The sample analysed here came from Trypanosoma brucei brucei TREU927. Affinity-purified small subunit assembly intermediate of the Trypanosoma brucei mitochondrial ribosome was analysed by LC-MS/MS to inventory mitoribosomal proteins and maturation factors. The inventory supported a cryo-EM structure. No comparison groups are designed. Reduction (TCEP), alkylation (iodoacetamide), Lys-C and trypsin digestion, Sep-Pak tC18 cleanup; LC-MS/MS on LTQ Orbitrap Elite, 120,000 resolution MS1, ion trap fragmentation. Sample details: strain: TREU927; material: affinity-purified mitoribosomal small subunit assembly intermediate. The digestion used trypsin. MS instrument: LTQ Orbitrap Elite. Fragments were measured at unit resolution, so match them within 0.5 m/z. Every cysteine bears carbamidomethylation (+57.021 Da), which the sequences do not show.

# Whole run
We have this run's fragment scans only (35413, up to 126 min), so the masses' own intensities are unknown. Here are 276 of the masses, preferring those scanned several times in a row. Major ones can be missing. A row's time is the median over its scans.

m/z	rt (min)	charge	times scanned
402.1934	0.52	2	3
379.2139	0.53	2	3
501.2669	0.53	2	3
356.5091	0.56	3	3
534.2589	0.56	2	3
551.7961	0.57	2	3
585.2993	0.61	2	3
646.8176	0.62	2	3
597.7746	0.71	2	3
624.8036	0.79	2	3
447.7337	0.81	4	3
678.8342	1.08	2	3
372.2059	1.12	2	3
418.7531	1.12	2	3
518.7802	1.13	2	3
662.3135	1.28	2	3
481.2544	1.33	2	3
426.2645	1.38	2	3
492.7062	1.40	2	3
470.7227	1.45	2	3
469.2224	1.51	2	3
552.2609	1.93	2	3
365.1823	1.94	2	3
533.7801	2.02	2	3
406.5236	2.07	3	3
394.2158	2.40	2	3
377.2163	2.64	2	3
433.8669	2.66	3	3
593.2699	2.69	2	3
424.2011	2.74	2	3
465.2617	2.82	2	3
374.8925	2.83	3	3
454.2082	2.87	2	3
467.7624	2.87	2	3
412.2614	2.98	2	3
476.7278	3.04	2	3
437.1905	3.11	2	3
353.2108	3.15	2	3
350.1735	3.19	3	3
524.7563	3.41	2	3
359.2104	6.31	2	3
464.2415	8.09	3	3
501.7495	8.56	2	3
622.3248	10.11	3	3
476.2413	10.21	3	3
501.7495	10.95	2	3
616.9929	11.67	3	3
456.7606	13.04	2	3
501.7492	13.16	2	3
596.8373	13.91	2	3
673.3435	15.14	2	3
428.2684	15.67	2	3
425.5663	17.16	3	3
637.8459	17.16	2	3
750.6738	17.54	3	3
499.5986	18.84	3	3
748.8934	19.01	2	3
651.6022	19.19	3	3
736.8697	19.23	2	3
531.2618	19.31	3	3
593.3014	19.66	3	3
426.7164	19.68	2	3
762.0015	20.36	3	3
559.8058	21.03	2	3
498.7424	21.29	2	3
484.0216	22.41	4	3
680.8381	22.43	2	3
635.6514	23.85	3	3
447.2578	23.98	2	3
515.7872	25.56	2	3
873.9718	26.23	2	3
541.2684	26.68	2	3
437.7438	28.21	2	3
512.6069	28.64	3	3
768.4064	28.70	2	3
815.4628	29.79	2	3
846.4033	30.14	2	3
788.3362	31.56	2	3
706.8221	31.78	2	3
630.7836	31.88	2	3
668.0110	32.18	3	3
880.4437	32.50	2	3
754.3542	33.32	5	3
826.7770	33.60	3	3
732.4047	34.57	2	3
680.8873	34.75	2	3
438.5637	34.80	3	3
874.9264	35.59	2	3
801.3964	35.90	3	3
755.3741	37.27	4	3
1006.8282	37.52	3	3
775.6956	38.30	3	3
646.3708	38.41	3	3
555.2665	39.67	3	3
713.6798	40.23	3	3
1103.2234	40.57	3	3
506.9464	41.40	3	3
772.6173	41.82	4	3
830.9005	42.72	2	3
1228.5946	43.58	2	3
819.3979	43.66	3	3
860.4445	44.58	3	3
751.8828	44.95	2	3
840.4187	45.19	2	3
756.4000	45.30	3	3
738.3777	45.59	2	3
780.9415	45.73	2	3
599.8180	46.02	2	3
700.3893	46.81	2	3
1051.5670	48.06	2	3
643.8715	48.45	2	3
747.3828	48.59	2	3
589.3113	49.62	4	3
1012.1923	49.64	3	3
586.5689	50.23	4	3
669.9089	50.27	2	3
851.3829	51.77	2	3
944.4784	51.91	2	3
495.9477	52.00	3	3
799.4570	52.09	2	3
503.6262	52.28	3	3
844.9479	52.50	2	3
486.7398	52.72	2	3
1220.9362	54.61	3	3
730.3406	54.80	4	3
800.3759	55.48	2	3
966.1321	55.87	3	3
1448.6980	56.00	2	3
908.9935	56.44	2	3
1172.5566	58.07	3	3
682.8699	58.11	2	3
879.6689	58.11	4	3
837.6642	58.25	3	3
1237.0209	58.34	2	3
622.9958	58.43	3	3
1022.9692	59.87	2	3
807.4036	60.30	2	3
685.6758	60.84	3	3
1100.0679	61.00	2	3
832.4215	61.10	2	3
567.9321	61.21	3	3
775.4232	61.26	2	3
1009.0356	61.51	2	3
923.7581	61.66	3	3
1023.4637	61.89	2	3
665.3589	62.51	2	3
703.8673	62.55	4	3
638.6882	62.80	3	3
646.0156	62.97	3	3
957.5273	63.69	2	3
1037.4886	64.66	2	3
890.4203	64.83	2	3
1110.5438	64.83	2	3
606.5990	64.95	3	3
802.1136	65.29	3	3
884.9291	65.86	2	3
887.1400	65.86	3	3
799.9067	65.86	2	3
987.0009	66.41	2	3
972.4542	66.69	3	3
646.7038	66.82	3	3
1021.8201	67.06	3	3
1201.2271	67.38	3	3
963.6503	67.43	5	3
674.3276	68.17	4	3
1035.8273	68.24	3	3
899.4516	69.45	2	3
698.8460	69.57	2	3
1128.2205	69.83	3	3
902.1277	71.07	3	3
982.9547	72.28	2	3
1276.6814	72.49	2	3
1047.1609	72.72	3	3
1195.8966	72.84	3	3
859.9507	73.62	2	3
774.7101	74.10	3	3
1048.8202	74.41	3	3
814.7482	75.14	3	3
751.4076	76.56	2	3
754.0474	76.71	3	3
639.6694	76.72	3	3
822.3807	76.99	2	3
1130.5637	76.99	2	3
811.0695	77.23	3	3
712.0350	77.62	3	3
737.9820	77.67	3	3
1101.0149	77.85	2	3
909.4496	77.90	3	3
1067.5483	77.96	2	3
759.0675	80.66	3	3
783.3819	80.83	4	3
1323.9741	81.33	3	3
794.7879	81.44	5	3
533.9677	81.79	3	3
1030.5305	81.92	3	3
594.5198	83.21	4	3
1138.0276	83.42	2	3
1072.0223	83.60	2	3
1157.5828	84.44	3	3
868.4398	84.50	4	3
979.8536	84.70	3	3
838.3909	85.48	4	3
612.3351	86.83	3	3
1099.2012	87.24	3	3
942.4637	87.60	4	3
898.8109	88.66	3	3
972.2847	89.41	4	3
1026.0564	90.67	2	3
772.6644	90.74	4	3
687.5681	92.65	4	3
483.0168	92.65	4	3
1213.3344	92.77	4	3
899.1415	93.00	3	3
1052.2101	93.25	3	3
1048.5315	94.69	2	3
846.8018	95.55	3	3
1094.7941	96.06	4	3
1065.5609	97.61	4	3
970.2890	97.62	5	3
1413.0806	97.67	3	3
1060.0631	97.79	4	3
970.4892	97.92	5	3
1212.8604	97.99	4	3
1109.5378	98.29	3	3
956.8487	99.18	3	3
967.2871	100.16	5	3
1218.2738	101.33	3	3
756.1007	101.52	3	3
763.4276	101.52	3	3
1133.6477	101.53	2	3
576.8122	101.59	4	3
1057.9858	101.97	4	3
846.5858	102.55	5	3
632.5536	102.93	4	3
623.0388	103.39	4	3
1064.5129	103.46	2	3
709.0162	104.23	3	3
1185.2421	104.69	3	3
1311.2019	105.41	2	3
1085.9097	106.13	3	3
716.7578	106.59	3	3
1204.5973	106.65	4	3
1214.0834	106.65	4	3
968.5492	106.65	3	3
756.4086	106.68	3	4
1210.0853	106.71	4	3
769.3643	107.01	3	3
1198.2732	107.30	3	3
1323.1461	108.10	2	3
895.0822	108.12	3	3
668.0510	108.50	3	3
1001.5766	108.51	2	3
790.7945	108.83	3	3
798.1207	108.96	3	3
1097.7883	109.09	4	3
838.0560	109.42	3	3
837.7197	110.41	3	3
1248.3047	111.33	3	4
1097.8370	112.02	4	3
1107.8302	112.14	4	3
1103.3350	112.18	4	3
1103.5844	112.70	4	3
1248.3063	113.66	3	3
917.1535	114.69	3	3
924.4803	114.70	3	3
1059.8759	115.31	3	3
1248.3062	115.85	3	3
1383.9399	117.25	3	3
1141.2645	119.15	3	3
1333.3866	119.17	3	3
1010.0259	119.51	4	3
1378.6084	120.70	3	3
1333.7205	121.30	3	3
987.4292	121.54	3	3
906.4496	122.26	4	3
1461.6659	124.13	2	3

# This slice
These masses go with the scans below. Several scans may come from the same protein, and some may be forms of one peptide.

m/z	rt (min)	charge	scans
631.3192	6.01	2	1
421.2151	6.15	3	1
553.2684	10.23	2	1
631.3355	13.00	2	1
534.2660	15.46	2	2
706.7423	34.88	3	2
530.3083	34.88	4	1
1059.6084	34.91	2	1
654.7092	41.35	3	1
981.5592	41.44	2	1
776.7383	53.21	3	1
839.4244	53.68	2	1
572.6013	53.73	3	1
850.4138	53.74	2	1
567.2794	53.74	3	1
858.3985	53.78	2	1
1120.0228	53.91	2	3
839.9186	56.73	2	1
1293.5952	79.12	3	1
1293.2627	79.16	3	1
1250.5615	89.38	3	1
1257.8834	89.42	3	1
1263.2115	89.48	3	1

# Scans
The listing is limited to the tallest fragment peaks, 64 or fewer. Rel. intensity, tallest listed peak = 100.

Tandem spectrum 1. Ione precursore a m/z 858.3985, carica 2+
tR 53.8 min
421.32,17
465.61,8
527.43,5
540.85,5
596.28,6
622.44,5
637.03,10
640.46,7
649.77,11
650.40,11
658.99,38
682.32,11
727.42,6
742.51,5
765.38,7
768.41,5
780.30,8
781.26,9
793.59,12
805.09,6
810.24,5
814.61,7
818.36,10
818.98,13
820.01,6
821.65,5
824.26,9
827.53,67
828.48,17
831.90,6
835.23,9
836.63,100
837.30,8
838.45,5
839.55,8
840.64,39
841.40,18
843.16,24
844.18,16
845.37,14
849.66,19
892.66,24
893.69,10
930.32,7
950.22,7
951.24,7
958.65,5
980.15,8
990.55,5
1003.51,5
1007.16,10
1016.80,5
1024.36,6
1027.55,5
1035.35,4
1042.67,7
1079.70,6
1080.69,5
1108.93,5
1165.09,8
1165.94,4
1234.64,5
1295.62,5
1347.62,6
Identified fragments: [(892.66, "y8+"), (849.66, "precursor-H2O++"), (421.32, "y3+"), (793.59, "y7+"), (893.69, "y8+ isotope"), (824.26, "b8+"), (990.55, "y9-NH3+"), (1295.62, "b13+")]
Possible identities:
1. AVNDGITDVSGLDFVR plus a calcium ion in place of two protons (+37.947 Da), site not determined [possible]

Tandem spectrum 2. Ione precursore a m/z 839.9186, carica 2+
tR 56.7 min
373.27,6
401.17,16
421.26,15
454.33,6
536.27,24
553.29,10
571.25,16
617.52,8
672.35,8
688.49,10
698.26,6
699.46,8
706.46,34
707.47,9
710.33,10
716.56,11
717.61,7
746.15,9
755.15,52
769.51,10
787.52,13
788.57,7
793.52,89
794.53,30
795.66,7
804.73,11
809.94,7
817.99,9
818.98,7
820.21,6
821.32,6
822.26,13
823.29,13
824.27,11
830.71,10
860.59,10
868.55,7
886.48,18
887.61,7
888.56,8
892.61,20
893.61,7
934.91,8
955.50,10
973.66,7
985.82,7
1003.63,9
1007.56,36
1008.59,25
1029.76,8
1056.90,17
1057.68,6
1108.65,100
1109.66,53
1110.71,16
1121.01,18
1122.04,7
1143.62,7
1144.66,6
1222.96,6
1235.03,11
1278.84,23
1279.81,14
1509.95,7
Identified fragments: [(1108.65, "y10+"), (793.52, "y7+"), (1109.66, "y10+ isotope"), (755.15, "y14++"), (1007.56, "y9+"), (706.46, "y6+"), (794.53, "y7+ isotope"), (1008.59, "y9+ isotope"), (536.27, "y4+"), (1278.84, "y12+"), (892.61, "y8+"), (886.48, "b9+"), (571.25, "b6+"), (401.17, "b4+"), (421.26, "y3+"), (1279.81, "y12+ isotope"), (787.52, "b8+"), (804.73, "y15++"), (553.29, "b6-H2O+"), (955.50, "b10-H2O+"), (688.49, "y6-H2O+ or y13-H2O++"), (769.51, "b8-H2O+"), (746.15, "y14-H2O++"), (707.47, "y6+ isotope"), (672.35, "b7+"), (893.61, "y8+ isotope"), (868.55, "b9-H2O+"), (887.61, "b9+ isotope"), (1143.62, "b12+"), (973.66, "b10+"), (788.57, "b8+ isotope"), (373.27, "a4+"), (1144.66, "b12+ isotope")]
Possible identities:
1. AVN[+0.9840]DGITDVSGLDFVR [probable]

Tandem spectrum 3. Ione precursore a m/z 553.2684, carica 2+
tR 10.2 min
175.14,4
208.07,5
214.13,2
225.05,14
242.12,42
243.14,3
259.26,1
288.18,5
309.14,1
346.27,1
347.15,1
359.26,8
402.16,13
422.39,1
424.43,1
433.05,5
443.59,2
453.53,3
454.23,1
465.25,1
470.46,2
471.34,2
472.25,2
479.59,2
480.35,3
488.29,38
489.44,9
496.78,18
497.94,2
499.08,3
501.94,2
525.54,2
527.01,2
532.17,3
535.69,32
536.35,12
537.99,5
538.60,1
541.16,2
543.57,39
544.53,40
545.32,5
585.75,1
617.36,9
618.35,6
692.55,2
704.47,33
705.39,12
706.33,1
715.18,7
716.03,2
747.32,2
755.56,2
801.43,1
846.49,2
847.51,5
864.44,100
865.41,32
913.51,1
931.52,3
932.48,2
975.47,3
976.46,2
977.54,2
Identified fragments: [(864.44, "y7+"), (242.12, "b2+"), (544.53, "precursor-H2O++"), (488.29, "y4+"), (704.47, "y6+"), (865.41, "y7+ isotope"), (496.78, "y8++"), (225.05, "b2-NH3+"), (402.16, "b3+"), (705.39, "y6+ isotope"), (489.44, "y4+ isotope"), (617.36, "y5+"), (359.26, "y3+"), (288.18, "y2+"), (175.14, "y1+"), (931.52, "b8+"), (975.47, "y8-NH3+"), (214.13, "a2+"), (846.49, "y7-H2O+"), (976.46, "y8-NH3+ isotope"), (932.48, "b8+ isotope"), (747.32, "b6+")]
Possible identities:
1. LQCSEEALR [confident]

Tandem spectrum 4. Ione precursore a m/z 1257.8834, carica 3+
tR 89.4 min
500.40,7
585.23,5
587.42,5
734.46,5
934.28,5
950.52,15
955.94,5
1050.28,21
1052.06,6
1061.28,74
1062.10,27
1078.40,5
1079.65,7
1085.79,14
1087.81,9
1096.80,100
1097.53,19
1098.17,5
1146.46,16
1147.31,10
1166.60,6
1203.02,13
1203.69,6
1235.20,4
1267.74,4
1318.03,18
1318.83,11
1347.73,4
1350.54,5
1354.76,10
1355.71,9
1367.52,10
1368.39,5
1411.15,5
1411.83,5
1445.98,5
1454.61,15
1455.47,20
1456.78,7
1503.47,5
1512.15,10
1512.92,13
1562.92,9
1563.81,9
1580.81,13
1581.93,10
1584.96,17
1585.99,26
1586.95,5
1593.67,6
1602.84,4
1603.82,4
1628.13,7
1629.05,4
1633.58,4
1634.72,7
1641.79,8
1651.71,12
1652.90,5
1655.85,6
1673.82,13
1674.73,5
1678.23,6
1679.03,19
Identified fragments: no assignments
Possible identities: unassigned

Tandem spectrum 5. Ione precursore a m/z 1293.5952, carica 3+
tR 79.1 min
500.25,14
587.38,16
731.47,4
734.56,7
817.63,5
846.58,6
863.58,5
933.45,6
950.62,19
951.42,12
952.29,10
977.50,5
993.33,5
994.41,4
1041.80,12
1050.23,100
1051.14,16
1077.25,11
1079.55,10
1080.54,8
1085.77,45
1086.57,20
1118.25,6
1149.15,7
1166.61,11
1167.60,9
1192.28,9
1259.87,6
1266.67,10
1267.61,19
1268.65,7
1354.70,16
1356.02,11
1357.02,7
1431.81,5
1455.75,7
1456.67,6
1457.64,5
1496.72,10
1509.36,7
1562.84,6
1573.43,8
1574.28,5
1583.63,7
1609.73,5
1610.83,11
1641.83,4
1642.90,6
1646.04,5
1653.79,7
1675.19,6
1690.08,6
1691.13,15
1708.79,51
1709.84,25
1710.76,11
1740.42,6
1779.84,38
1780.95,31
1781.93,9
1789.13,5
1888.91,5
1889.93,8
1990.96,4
Identified fragments: [(1050.23, "y18++"), (1708.79, "b16+"), (1085.77, "y19++"), (1779.84, "b17+"), (1780.95, "b17+ isotope"), (1709.84, "b16+ isotope"), (950.62, "y8+"), (1267.61, "y11+"), (1354.70, "y12+"), (587.38, "y5+"), (500.25, "y4+"), (1166.61, "y10+"), (1266.67, "b12+"), (1496.72, "b14+"), (1079.55, "y9+"), (1080.54, "b10+"), (1455.75, "y13+"), (734.56, "y6+"), (1268.65, "y11+ isotope"), (1456.67, "y13+ isotope"), (933.45, "y8-NH3+"), (1690.08, "b31++"), (1888.91, "y16+"), (1609.73, "b15+"), (863.58, "y7+"), (1641.83, "y14+"), (731.47, "b7+")]
Possible identities:
1. KESEAGEFDSSVTELVAPLSCWTSTSESEFSPVER as its M+1 isotope [confident]

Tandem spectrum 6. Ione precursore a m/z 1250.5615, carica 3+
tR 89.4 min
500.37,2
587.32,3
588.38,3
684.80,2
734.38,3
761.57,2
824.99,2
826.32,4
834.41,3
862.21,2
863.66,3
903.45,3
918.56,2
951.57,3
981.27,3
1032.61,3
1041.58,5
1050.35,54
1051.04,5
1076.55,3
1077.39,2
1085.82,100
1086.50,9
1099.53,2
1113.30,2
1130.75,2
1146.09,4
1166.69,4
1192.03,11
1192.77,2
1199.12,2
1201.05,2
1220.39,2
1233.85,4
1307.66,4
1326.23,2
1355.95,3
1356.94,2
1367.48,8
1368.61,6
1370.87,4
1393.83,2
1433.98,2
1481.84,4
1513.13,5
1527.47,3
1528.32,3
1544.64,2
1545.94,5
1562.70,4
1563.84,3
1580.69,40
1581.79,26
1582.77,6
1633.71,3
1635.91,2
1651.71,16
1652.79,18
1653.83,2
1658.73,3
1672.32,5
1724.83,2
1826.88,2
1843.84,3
Identified fragments: [(1085.82, "y19++"), (1050.35, "y18++"), (1580.69, "b15+"), (1581.79, "b15+ isotope"), (1652.79, "b16+ isotope"), (1651.71, "b16+"), (1192.03, "y21++"), (1562.70, "b15-H2O+"), (1166.69, "y10+"), (1481.84, "b14+"), (734.38, "y6+"), (1563.84, "b15-H2O+ isotope"), (587.32, "y5+"), (1633.71, "b16-H2O+"), (863.66, "y7+"), (500.37, "y4+")]
Possible identities:
1. ESEAGEFDSSVTELVAPLSCWTSTSESEFSPVER [probable]

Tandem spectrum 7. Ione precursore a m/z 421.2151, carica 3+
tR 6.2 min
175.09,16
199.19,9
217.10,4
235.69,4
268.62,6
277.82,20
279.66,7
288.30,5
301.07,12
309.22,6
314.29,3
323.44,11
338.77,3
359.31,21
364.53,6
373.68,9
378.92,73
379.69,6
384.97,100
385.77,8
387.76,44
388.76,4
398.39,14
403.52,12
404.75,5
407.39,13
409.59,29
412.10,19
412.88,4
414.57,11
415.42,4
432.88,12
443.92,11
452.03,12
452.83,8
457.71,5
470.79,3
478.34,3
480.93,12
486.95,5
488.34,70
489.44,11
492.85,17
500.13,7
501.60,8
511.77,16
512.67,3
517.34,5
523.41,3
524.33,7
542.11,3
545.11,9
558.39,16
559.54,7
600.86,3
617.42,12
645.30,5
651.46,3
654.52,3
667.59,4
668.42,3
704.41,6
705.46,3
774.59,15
Relative to scan 3, the neutral mass is about 156.10 Da heavier. Recurring here: that scan's y1+, y2+, y3+, y4+, y5+ and y6+. Shifted by that mass: that scan's b2+ to 398.39 (b3+ here), b3+ to 558.39 (b4+ here).
Identified fragments: [(378.92, "b6-H2O++"), (488.34, "y4+"), (387.76, "b6++"), (359.31, "y3+"), (175.09, "y1+"), (558.39, "b4+"), (774.59, "b6+"), (398.39, "b3+"), (617.42, "y5+"), (432.88, "y7++"), (489.44, "y4+ isotope"), (323.44, "b5++"), (559.54, "b4+ isotope"), (309.22, "y5++"), (704.41, "y6+"), (288.30, "y2+"), (705.46, "y6+ isotope")]
Possible identities:
1. RLQCSEEALR [confident]

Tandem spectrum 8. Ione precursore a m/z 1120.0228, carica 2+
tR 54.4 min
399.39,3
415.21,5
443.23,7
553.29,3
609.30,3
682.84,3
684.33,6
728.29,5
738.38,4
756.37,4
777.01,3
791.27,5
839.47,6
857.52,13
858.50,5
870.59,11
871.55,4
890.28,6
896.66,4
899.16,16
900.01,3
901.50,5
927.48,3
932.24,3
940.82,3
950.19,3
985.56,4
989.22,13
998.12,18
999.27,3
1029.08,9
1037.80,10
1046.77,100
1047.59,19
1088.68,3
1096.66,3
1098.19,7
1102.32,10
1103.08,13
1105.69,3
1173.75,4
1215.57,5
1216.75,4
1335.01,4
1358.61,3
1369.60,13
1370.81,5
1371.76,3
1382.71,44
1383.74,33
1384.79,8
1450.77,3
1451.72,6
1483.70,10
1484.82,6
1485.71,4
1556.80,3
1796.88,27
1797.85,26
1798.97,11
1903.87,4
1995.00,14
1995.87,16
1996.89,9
Identified fragments: [(1046.77, "y19++"), (1382.71, "y12+"), (1383.74, "y12+ isotope"), (1796.88, "y16+"), (1797.85, "y16+ isotope"), (998.12, "y18++"), (899.16, "y16++"), (1995.87, "y18+ isotope"), (1995.00, "y18+"), (857.52, "b8+"), (1369.60, "b13+"), (989.22, "y18-H2O++"), (870.59, "y7+"), (1037.80, "y19-H2O++"), (1483.70, "y13+"), (443.23, "b4+"), (839.47, "b8-H2O+"), (1484.82, "y13+ isotope"), (684.33, "y6+"), (415.21, "a4+"), (858.50, "b8+ isotope"), (985.56, "y8+"), (871.55, "y7+ isotope"), (738.38, "b7-H2O+"), (756.37, "b7+"), (1903.87, "b17-NH3+"), (609.30, "b6-H2O+"), (1096.66, "y9-NH3+"), (553.29, "y5+"), (682.84, "y12-H2O++")]
Possible identities:
1. FPPTPSETPATQDWMAYTAK [probable]

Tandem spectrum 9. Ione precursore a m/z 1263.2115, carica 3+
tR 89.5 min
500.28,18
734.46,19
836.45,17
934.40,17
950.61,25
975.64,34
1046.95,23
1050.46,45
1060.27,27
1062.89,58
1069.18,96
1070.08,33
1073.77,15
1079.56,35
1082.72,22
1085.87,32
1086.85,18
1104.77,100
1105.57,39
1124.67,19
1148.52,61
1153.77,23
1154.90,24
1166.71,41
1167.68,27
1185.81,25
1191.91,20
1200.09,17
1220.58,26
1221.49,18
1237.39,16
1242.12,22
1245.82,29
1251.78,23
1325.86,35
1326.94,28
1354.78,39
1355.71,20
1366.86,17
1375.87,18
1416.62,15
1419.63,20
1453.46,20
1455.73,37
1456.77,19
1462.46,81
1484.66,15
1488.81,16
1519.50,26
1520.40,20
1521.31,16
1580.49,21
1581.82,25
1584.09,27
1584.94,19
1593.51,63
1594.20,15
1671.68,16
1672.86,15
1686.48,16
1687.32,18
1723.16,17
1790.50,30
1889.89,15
Identified fragments: [(1462.46, "y26++"), (1593.51, "y28++"), (1050.46, "y18++"), (1166.71, "y10+"), (1354.78, "y12+"), (1455.73, "y13+"), (1079.56, "y9+"), (1325.86, "y23++"), (1085.87, "y19++"), (1167.68, "y10+ isotope"), (950.61, "y8+ or b18++"), (1191.91, "y21++"), (1355.71, "y12+ isotope"), (1419.63, "b26++"), (734.46, "y6+"), (1456.77, "y13+ isotope"), (500.28, "y4+"), (934.40, "b9-H2O+"), (1686.48, "y30++"), (1671.68, "b16-H2O+"), (1672.86, "b16-H2O+ isotope")]
Possible identities:
1. ESEAGEFDSSVTELVAPLSCWTSTSESEFSPVER with a potassium ion in place of a proton (+37.956 Da) (unlocalised) [possible]

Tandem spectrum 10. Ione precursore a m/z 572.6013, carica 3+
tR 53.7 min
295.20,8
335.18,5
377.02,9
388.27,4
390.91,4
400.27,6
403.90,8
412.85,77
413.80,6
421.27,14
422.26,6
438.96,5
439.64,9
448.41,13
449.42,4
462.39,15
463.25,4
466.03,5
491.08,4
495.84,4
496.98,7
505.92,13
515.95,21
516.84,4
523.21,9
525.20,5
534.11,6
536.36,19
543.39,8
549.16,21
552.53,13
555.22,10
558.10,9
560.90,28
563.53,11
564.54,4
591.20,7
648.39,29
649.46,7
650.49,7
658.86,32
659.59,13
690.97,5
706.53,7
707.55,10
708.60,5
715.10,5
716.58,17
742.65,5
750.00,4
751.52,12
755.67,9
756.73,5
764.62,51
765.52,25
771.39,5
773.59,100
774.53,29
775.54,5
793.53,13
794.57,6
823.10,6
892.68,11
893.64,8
Identified fragments: no assignments
Possible identities: not identified

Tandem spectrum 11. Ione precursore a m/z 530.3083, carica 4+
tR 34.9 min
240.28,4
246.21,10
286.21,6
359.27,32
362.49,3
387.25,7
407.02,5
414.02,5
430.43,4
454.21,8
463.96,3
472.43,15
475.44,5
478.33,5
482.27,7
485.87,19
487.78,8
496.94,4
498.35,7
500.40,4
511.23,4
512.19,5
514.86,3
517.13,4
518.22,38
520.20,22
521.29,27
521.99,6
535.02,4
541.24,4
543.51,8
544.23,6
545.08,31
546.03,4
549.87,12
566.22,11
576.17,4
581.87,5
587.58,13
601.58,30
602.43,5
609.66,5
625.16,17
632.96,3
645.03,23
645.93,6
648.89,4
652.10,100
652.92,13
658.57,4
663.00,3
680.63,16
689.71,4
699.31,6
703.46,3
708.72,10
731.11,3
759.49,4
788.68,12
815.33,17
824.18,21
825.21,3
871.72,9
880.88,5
Identified fragments: [(359.27, "y3+"), (545.08, "b9++"), (645.03, "b11++"), (824.18, "b15++"), (625.16, "b17+++"), (680.63, "b12++"), (472.43, "y4+"), (587.58, "b16+++"), (549.87, "b15+++"), (788.68, "b14++"), (246.21, "y2+"), (871.72, "b16-H2O++"), (543.51, "y5+"), (498.35, "b4+"), (759.49, "y7+"), (658.57, "y6+"), (731.11, "b13++")]
Possible identities:
1. RLVEPQLRPQAATDALLAR [confident]

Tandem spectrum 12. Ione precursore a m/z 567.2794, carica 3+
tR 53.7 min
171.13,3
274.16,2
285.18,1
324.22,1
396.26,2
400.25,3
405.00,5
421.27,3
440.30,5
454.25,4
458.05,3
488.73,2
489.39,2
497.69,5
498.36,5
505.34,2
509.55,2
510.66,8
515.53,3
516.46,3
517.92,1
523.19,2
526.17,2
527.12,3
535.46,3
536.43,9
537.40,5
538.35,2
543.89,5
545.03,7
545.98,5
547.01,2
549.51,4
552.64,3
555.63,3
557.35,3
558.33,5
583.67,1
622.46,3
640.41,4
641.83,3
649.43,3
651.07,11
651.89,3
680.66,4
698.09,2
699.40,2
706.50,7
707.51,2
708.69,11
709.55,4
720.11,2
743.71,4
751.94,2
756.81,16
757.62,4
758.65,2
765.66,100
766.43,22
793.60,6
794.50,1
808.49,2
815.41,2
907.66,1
Against scan 2, this peptide measures about 20.99 Da heavier. Recurring here: scan 2's y3+, y4+, y6+ and y7+. Shifted by that mass, divided by the ion's charge: scan 2's b8+ to 808.49, y14++ to 765.66.
Identified fragments: [(765.66, "y14++"), (756.81, "y14-H2O++ or y14-NH3++"), (651.07, "y12++"), (708.69, "y13++"), (536.43, "y4+"), (706.50, "y6+"), (793.60, "y7+"), (440.30, "b5-NH3+"), (421.27, "y3+"), (515.53, "y9++"), (171.13, "b2+"), (400.25, "b4+"), (649.43, "y5+"), (622.46, "y11++"), (808.49, "b8+"), (707.51, "y6+ isotope"), (794.50, "y7+ isotope")]
Possible identities:
1. AVNDGITDVSGLDFVR + a sodium ion in place of a proton (+21.982 Da) (site open) [probable]

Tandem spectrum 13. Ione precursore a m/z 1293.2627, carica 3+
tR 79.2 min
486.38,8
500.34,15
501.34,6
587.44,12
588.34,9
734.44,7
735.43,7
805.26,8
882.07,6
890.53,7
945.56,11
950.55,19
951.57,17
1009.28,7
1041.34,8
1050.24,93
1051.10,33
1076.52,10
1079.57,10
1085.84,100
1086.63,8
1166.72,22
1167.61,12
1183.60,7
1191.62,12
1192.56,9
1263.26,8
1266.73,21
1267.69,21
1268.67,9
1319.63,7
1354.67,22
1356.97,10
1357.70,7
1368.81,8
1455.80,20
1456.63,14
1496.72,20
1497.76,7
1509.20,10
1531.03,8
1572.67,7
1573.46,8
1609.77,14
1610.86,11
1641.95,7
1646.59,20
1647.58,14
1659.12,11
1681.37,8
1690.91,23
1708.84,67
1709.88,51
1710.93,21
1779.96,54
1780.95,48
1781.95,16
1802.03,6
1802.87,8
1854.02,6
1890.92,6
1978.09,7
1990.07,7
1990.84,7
Compared with scan 6, the neutral mass is about 128.10 Da heavier. The peaks in common include scan 6's y4+, y5+, y6+, y10+, y18++, y19++ and y21++. Shifted by that mass: that scan's b14+ to 1609.77 (b15+ here), b15+ to 1708.84 (b16+ here), b16+ to 1779.96 (b17+ here).
Identified fragments: [(1085.84, "y19++"), (1050.24, "y18++"), (1708.84, "b16+"), (1779.96, "b17+"), (1709.88, "b16+ isotope"), (1780.95, "b17+ isotope"), (1690.91, "b16-H2O+"), (1354.67, "y12+"), (1166.72, "y10+"), (1266.73, "b12+"), (1267.69, "y11+"), (1646.59, "b30++"), (1455.80, "y13+"), (1496.72, "b14+"), (950.55, "y8+"), (500.34, "y4+"), (1609.77, "b15+"), (1456.63, "y13+ isotope"), (1191.62, "y21++"), (587.44, "y5+"), (1610.86, "b15+ isotope"), (1079.57, "y9+"), (1356.97, "b25++"), (1076.52, "y19-H2O++"), (1268.67, "y11+ isotope"), (1641.95, "y14+"), (1572.67, "b29++"), (1497.76, "b14+ isotope"), (734.44, "y6+"), (890.53, "b17++"), (1990.07, "b19+"), (501.34, "y4+ isotope")]
Possible identities:
1. KESEAGEFDSSVTELVAPLSCWTSTSESEFSPVER [confident]

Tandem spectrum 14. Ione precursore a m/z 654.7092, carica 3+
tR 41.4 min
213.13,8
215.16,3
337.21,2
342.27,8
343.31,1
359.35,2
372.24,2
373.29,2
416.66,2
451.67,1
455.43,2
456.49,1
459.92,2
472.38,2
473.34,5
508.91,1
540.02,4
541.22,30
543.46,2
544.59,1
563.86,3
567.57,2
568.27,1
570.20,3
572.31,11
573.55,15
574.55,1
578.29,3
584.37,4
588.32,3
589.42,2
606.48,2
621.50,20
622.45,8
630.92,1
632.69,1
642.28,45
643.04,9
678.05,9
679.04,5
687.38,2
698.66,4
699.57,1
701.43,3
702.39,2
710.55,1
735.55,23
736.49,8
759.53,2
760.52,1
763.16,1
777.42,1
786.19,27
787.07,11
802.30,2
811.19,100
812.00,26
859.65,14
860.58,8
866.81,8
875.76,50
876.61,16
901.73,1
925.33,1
Identified fragments: [(811.19, "y15++"), (875.76, "y16++"), (642.28, "y12++"), (541.22, "y15+++"), (866.81, "y16-H2O++ or y16-NH3++"), (213.13, "b2+"), (698.66, "y13++"), (563.86, "y11++"), (701.43, "b13-H2O++"), (759.53, "y7+"), (455.43, "y4-NH3+"), (359.35, "y3+"), (760.52, "y7+ isotope")]
Possible identities:
1. LVEPQLRPQAATDALLAR [confident]

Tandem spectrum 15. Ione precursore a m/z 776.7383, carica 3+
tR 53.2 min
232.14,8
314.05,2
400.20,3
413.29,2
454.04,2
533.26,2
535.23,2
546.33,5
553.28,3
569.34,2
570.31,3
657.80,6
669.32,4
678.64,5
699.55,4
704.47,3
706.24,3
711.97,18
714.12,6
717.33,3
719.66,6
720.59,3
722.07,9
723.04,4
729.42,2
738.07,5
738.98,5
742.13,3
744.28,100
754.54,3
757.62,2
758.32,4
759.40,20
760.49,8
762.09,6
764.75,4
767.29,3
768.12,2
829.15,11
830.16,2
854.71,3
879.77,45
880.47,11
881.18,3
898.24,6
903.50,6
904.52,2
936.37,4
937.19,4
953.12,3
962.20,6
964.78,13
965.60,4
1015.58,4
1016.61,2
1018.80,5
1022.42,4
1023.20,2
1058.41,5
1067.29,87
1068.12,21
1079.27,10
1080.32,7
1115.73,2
Identified fragments: [(879.77, "y16++ or b17++"), (964.78, "y18++"), (829.15, "y15++"), (1079.27, "y20++"), (722.07, "y13++"), (400.20, "b4+"), (570.31, "b6+"), (569.34, "y5+")]
Possible identities:
1. AVNDGITDVSGLDFVRVPPEAR as its M+1 isotope [probable]

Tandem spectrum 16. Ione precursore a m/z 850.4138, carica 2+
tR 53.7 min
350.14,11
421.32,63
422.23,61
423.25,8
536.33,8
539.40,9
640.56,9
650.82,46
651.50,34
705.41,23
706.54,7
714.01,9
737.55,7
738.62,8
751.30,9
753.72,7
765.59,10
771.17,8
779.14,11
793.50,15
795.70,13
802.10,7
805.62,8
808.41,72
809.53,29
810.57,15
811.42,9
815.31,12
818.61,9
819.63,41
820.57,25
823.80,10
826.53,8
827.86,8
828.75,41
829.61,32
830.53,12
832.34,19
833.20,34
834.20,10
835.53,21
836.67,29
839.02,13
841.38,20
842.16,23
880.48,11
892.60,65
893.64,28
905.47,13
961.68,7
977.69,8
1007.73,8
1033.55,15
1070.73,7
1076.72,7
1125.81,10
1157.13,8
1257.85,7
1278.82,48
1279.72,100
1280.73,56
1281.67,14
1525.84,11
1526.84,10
Same neutral mass as scan 12, in a different charge state and at about the same time. A modification may sit on another residue here, which would move the fragments between the two sites. Recurring here: that scan's b8+, y3+, y4+, y7+ and y14++.
Identified fragments: [(1279.72, "b13+"), (808.41, "b8+"), (892.60, "y8+"), (421.32, "y3+"), (1280.73, "b13+ isotope"), (1278.82, "y12+"), (809.53, "b8+ isotope"), (893.64, "y8+ isotope"), (841.38, "precursor-H2O++"), (793.50, "y7+"), (1033.55, "b11-H2O+"), (815.31, "y15++"), (1525.84, "b15+"), (1526.84, "b15+ isotope"), (765.59, "y14++"), (536.33, "y4+"), (1007.73, "y9+")]
Possible identities:
1. AVNDGITDVSGLDFVR + a sodium ion in place of a proton (+21.982 Da) (site open) [probable]

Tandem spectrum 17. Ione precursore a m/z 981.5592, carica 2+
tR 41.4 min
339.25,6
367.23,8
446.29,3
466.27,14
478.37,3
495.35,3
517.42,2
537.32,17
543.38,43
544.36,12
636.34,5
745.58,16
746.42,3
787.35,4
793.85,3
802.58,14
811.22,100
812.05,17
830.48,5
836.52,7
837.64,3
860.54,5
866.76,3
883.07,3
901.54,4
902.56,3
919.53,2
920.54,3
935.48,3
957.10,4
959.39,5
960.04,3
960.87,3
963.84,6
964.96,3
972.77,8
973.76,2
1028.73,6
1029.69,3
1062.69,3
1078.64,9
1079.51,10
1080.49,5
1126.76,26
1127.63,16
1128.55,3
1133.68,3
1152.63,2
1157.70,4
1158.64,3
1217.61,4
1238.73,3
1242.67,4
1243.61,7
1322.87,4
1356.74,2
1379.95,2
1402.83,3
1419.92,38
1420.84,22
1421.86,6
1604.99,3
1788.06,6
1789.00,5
Identified fragments: [(811.22, "y15++"), (543.38, "y5+"), (1419.92, "b13+"), (1126.76, "y11+"), (1420.84, "b13+ isotope"), (1127.63, "y11+ isotope"), (544.36, "y5+ isotope"), (972.77, "precursor-H2O++"), (836.52, "b7+"), (1788.06, "b17+"), (830.48, "y8+"), (1789.00, "b17+ isotope"), (901.54, "y9+"), (1402.83, "b13-NH3+"), (902.56, "y9+ isotope"), (837.64, "b7+ isotope")]
Possible identities:
1. LVEPQLRPQAATDALLAR [confident]

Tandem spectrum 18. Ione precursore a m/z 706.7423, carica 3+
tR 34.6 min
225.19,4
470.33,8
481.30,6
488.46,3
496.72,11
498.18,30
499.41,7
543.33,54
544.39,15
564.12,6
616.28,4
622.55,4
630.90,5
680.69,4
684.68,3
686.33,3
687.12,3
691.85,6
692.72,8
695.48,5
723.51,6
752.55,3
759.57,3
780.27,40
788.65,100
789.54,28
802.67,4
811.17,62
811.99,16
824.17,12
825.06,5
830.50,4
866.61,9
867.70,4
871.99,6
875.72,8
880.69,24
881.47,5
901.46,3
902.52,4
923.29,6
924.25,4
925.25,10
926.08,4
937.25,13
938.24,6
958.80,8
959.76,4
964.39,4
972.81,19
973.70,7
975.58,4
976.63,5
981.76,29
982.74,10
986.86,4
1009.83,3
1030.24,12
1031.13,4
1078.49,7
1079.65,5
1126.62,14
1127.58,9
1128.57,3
Same neutral mass as scan 11, at another charge and at about the same time. Recurring here: that scan's b4+, b14++, b15++, y5+ and y7+.
Identified fragments: [(788.65, "b14++"), (811.17, "y15++"), (543.33, "y5+"), (498.18, "b4+"), (981.76, "y18++"), (880.69, "b16++"), (972.81, "b18++ or y18-H2O++"), (544.39, "y5+ isotope"), (1126.62, "y11+"), (937.25, "b17++"), (824.17, "b15++"), (496.72, "b8++"), (925.25, "y17++"), (1127.58, "y11+ isotope"), (866.61, "y16-H2O++"), (875.72, "y16++"), (481.30, "b4-NH3+"), (723.51, "b6+"), (830.50, "y8+"), (975.58, "b8-NH3+"), (901.46, "y9+"), (759.57, "y7+")]
Possible identities:
1. RLVEPQLRPQAATDALLAR [confident]

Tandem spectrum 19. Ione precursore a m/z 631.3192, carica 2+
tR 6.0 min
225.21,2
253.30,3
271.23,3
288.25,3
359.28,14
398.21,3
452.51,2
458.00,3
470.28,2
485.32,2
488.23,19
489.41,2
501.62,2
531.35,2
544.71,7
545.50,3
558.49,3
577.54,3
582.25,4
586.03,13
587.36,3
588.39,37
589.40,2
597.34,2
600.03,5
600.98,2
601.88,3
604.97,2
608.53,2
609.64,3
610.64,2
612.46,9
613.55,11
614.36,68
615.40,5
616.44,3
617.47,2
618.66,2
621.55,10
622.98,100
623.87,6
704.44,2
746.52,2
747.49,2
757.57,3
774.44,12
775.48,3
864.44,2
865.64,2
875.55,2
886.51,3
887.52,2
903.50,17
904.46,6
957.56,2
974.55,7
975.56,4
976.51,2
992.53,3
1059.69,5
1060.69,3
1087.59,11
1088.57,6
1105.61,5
The same neutral mass as scan 7, at another charge and at about the same time. The peaks in common include that scan's b3+, b4+, b6+, y2+, y3+ and y6+.
Identified fragments: [(903.50, "b7+"), (359.28, "y3+"), (774.44, "b6+"), (1087.59, "b9+"), (904.46, "b7+ isotope"), (1105.61, "y9+"), (775.48, "b6+ isotope"), (271.23, "y2-NH3+"), (886.51, "b7-NH3+"), (992.53, "y8+"), (253.30, "b2-NH3+"), (398.21, "b3+"), (288.25, "y2+"), (558.49, "b4+"), (864.44, "y7+"), (704.44, "y6+"), (887.52, "b7-NH3+ isotope")]
Possible identities:
1. RLQCSEEALR [confident]

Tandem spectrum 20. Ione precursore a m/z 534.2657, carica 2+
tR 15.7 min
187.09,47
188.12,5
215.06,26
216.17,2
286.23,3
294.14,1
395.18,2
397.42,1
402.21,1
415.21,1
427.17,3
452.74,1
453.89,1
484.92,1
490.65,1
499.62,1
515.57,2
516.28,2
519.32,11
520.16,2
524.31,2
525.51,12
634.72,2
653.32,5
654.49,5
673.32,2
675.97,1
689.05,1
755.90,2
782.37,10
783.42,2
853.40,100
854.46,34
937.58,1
Identified fragments: [(853.40, "y7+"), (187.09, "a2+"), (854.46, "y7+ isotope"), (215.06, "b2+"), (525.51, "precursor-H2O++"), (782.37, "y6+"), (653.32, "y5+"), (427.17, "y7++"), (286.23, "b3+"), (783.42, "y6+ isotope"), (524.31, "y4+"), (673.32, "b6+"), (415.21, "b4+"), (294.14, "y2+")]
Possible identities:
1. TIAEEETFK [confident]

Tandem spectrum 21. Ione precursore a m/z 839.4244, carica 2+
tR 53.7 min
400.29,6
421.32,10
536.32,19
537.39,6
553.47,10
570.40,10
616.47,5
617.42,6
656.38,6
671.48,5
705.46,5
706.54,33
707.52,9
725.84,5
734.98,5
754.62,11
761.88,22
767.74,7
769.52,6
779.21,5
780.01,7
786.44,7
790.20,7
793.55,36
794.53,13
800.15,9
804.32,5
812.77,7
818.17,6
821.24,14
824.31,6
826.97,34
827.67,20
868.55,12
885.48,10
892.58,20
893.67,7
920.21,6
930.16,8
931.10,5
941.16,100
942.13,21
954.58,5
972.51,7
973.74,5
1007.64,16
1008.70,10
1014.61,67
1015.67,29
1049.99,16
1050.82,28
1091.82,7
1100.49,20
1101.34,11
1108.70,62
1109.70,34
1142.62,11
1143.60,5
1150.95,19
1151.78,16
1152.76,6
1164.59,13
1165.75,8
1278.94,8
Compared with scan 2, this peptide measures about 0.99 Da lighter. Recurring here: scan 2's y3+, y4+, y6+, y7+, y8+, y9+ and y10+.
Identified fragments: [(1108.70, "y10+"), (793.55, "y7+"), (1109.70, "y10+ isotope"), (706.54, "y6+"), (892.58, "y8+"), (536.32, "y4+"), (1007.64, "y9+"), (794.53, "y7+ isotope"), (868.55, "b9-NH3+"), (1142.62, "b12+"), (754.62, "y14++"), (1008.70, "y9+ isotope"), (570.40, "b6+"), (421.32, "y3+"), (885.48, "b9+"), (553.47, "b6-NH3+"), (707.52, "y6+ isotope"), (972.51, "b10+"), (786.44, "b8+"), (893.67, "y8+ isotope"), (400.29, "b4+"), (769.52, "b8-NH3+"), (537.39, "y4+ isotope"), (1143.60, "b12+ isotope"), (954.58, "b10-H2O+"), (671.48, "b7+")]
Possible identities:
1. AVNDGITDVSGLDFVR [confident]

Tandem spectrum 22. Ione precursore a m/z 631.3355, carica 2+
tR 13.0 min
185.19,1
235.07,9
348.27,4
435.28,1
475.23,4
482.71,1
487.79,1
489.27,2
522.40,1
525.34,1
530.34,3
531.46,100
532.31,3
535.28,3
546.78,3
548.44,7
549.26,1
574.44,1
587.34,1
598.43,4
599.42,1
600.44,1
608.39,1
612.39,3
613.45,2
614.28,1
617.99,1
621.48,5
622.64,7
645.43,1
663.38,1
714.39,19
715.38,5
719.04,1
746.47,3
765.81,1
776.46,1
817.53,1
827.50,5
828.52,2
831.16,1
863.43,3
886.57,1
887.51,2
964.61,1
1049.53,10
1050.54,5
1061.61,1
Identified fragments: [(531.46, "y9++"), (714.39, "y6+"), (548.44, "b5+"), (715.38, "y6+ isotope"), (827.50, "y7+"), (530.34, "b5-H2O+"), (828.52, "y7+ isotope"), (887.51, "b8+"), (549.26, "b5+ isotope"), (645.43, "b6+")]
Possible identities:
1. SIPHLPQNAER [confident]

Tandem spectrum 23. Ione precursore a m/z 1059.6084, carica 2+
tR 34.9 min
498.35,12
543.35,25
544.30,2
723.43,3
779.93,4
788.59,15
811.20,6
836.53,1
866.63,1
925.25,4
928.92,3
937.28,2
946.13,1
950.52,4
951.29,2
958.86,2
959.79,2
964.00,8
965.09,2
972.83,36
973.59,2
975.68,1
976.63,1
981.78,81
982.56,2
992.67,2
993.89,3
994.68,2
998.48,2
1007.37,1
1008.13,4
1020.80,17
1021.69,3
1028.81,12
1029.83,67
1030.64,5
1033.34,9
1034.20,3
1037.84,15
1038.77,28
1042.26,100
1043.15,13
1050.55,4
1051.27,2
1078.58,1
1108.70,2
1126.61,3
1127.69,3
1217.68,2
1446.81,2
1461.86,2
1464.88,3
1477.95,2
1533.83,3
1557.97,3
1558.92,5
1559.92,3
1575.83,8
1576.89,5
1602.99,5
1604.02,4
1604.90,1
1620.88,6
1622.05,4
The same neutral mass as scan 11, at another charge and at about the same time. The peaks in common include scan 11's b4+, b14++ and y5+.
Identified fragments: [(981.78, "y18++"), (972.83, "b18++ or y18-H2O++"), (543.35, "y5+"), (788.59, "b14++"), (498.35, "b4+"), (1575.83, "b14+"), (964.00, "b18-NH3++ or b18-H2O++"), (1620.88, "y15+"), (811.20, "y15++"), (1558.92, "b14-NH3+"), (1602.99, "y15-H2O+"), (1576.89, "b14+ isotope"), (925.25, "y17++"), (1050.55, "precursor-H2O++"), (1604.02, "y15-H2O+ isotope"), (1622.05, "y15+ isotope"), (1559.92, "b14-NH3+ isotope"), (1126.61, "y11+"), (1557.97, "b14-H2O+"), (1127.69, "y11+ isotope"), (723.43, "b6+"), (544.30, "y5+ isotope"), (992.67, "b8+"), (1217.68, "b10+"), (836.53, "b7+")]
Possible identities:
1. RLVEPQLRPQAATDALLAR [confident]

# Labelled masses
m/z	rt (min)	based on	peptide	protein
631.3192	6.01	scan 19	RLQCSEEALR	Tb05.45E22.300
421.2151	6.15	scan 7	RLQCSEEALR	Tb05.45E22.300
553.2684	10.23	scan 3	LQCSEEALR	Tb05.45E22.300
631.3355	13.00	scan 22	SIPHLPQNAER	Tb05.45E22.300
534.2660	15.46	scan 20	TIAEEETFK	Tb05.45E22.300
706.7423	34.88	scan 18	RLVEPQLRPQAATDALLAR	Tb05.45E22.300
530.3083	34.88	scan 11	RLVEPQLRPQAATDALLAR	Tb05.45E22.300
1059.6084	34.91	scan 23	RLVEPQLRPQAATDALLAR	Tb05.45E22.300
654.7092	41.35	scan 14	LVEPQLRPQAATDALLAR	Tb05.45E22.300
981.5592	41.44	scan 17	LVEPQLRPQAATDALLAR	Tb05.45E22.300
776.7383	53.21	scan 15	AVNDGITDVSGLDFVRVPPEAR as its M+1 isotope	Tb05.45E22.300
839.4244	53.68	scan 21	AVNDGITDVSGLDFVR	Tb05.45E22.300
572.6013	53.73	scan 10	no label	-
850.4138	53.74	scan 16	AVNDGITDVSGLDFVR, carrying a sodium ion in place of a proton (+21.982 Da) at an undetermined site	Tb05.45E22.300
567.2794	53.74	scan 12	AVNDGITDVSGLDFVR with a sodium ion in place of a proton (+21.982 Da); the site is not settled	Tb05.45E22.300
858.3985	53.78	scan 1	AVNDGITDVSGLDFVR + a calcium ion in place of two protons (+37.947 Da) (site open) (only a guess)	Tb05.45E22.300, if the peptide is right
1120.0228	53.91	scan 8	FPPTPSETPATQDWMAYTAK	Tb05.45E22.300
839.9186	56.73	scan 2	AVN[+0.9840]DGITDVSGLDFVR	Tb05.45E22.300
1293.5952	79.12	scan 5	KESEAGEFDSSVTELVAPLSCWTSTSESEFSPVER as its M+1 isotope	Tb05.45E22.300
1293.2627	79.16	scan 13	KESEAGEFDSSVTELVAPLSCWTSTSESEFSPVER	Tb05.45E22.300
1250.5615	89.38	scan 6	ESEAGEFDSSVTELVAPLSCWTSTSESEFSPVER	Tb05.45E22.300
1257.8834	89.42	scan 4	no label	-
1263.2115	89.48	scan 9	ESEAGEFDSSVTELVAPLSCWTSTSESEFSPVER, carrying a potassium ion in place of a proton (+37.956 Da) at an undetermined site (only a guess)	Tb05.45E22.300, if the peptide is right

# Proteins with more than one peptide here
- Scans 2, 3, 5, 6, 7, 8, 11, 12, 13, 14, 15, 16, 17, 18, 19, 20, 21, 22 and 23: 11 peptides of LysM domain-containing protein (Tb05.45E22.300, Q57Z45). These scans cover residues 583-617, 630-661, 665-692, 695-705 and 717-736 of its 817 residues. Scans 1 and 9 may belong here too.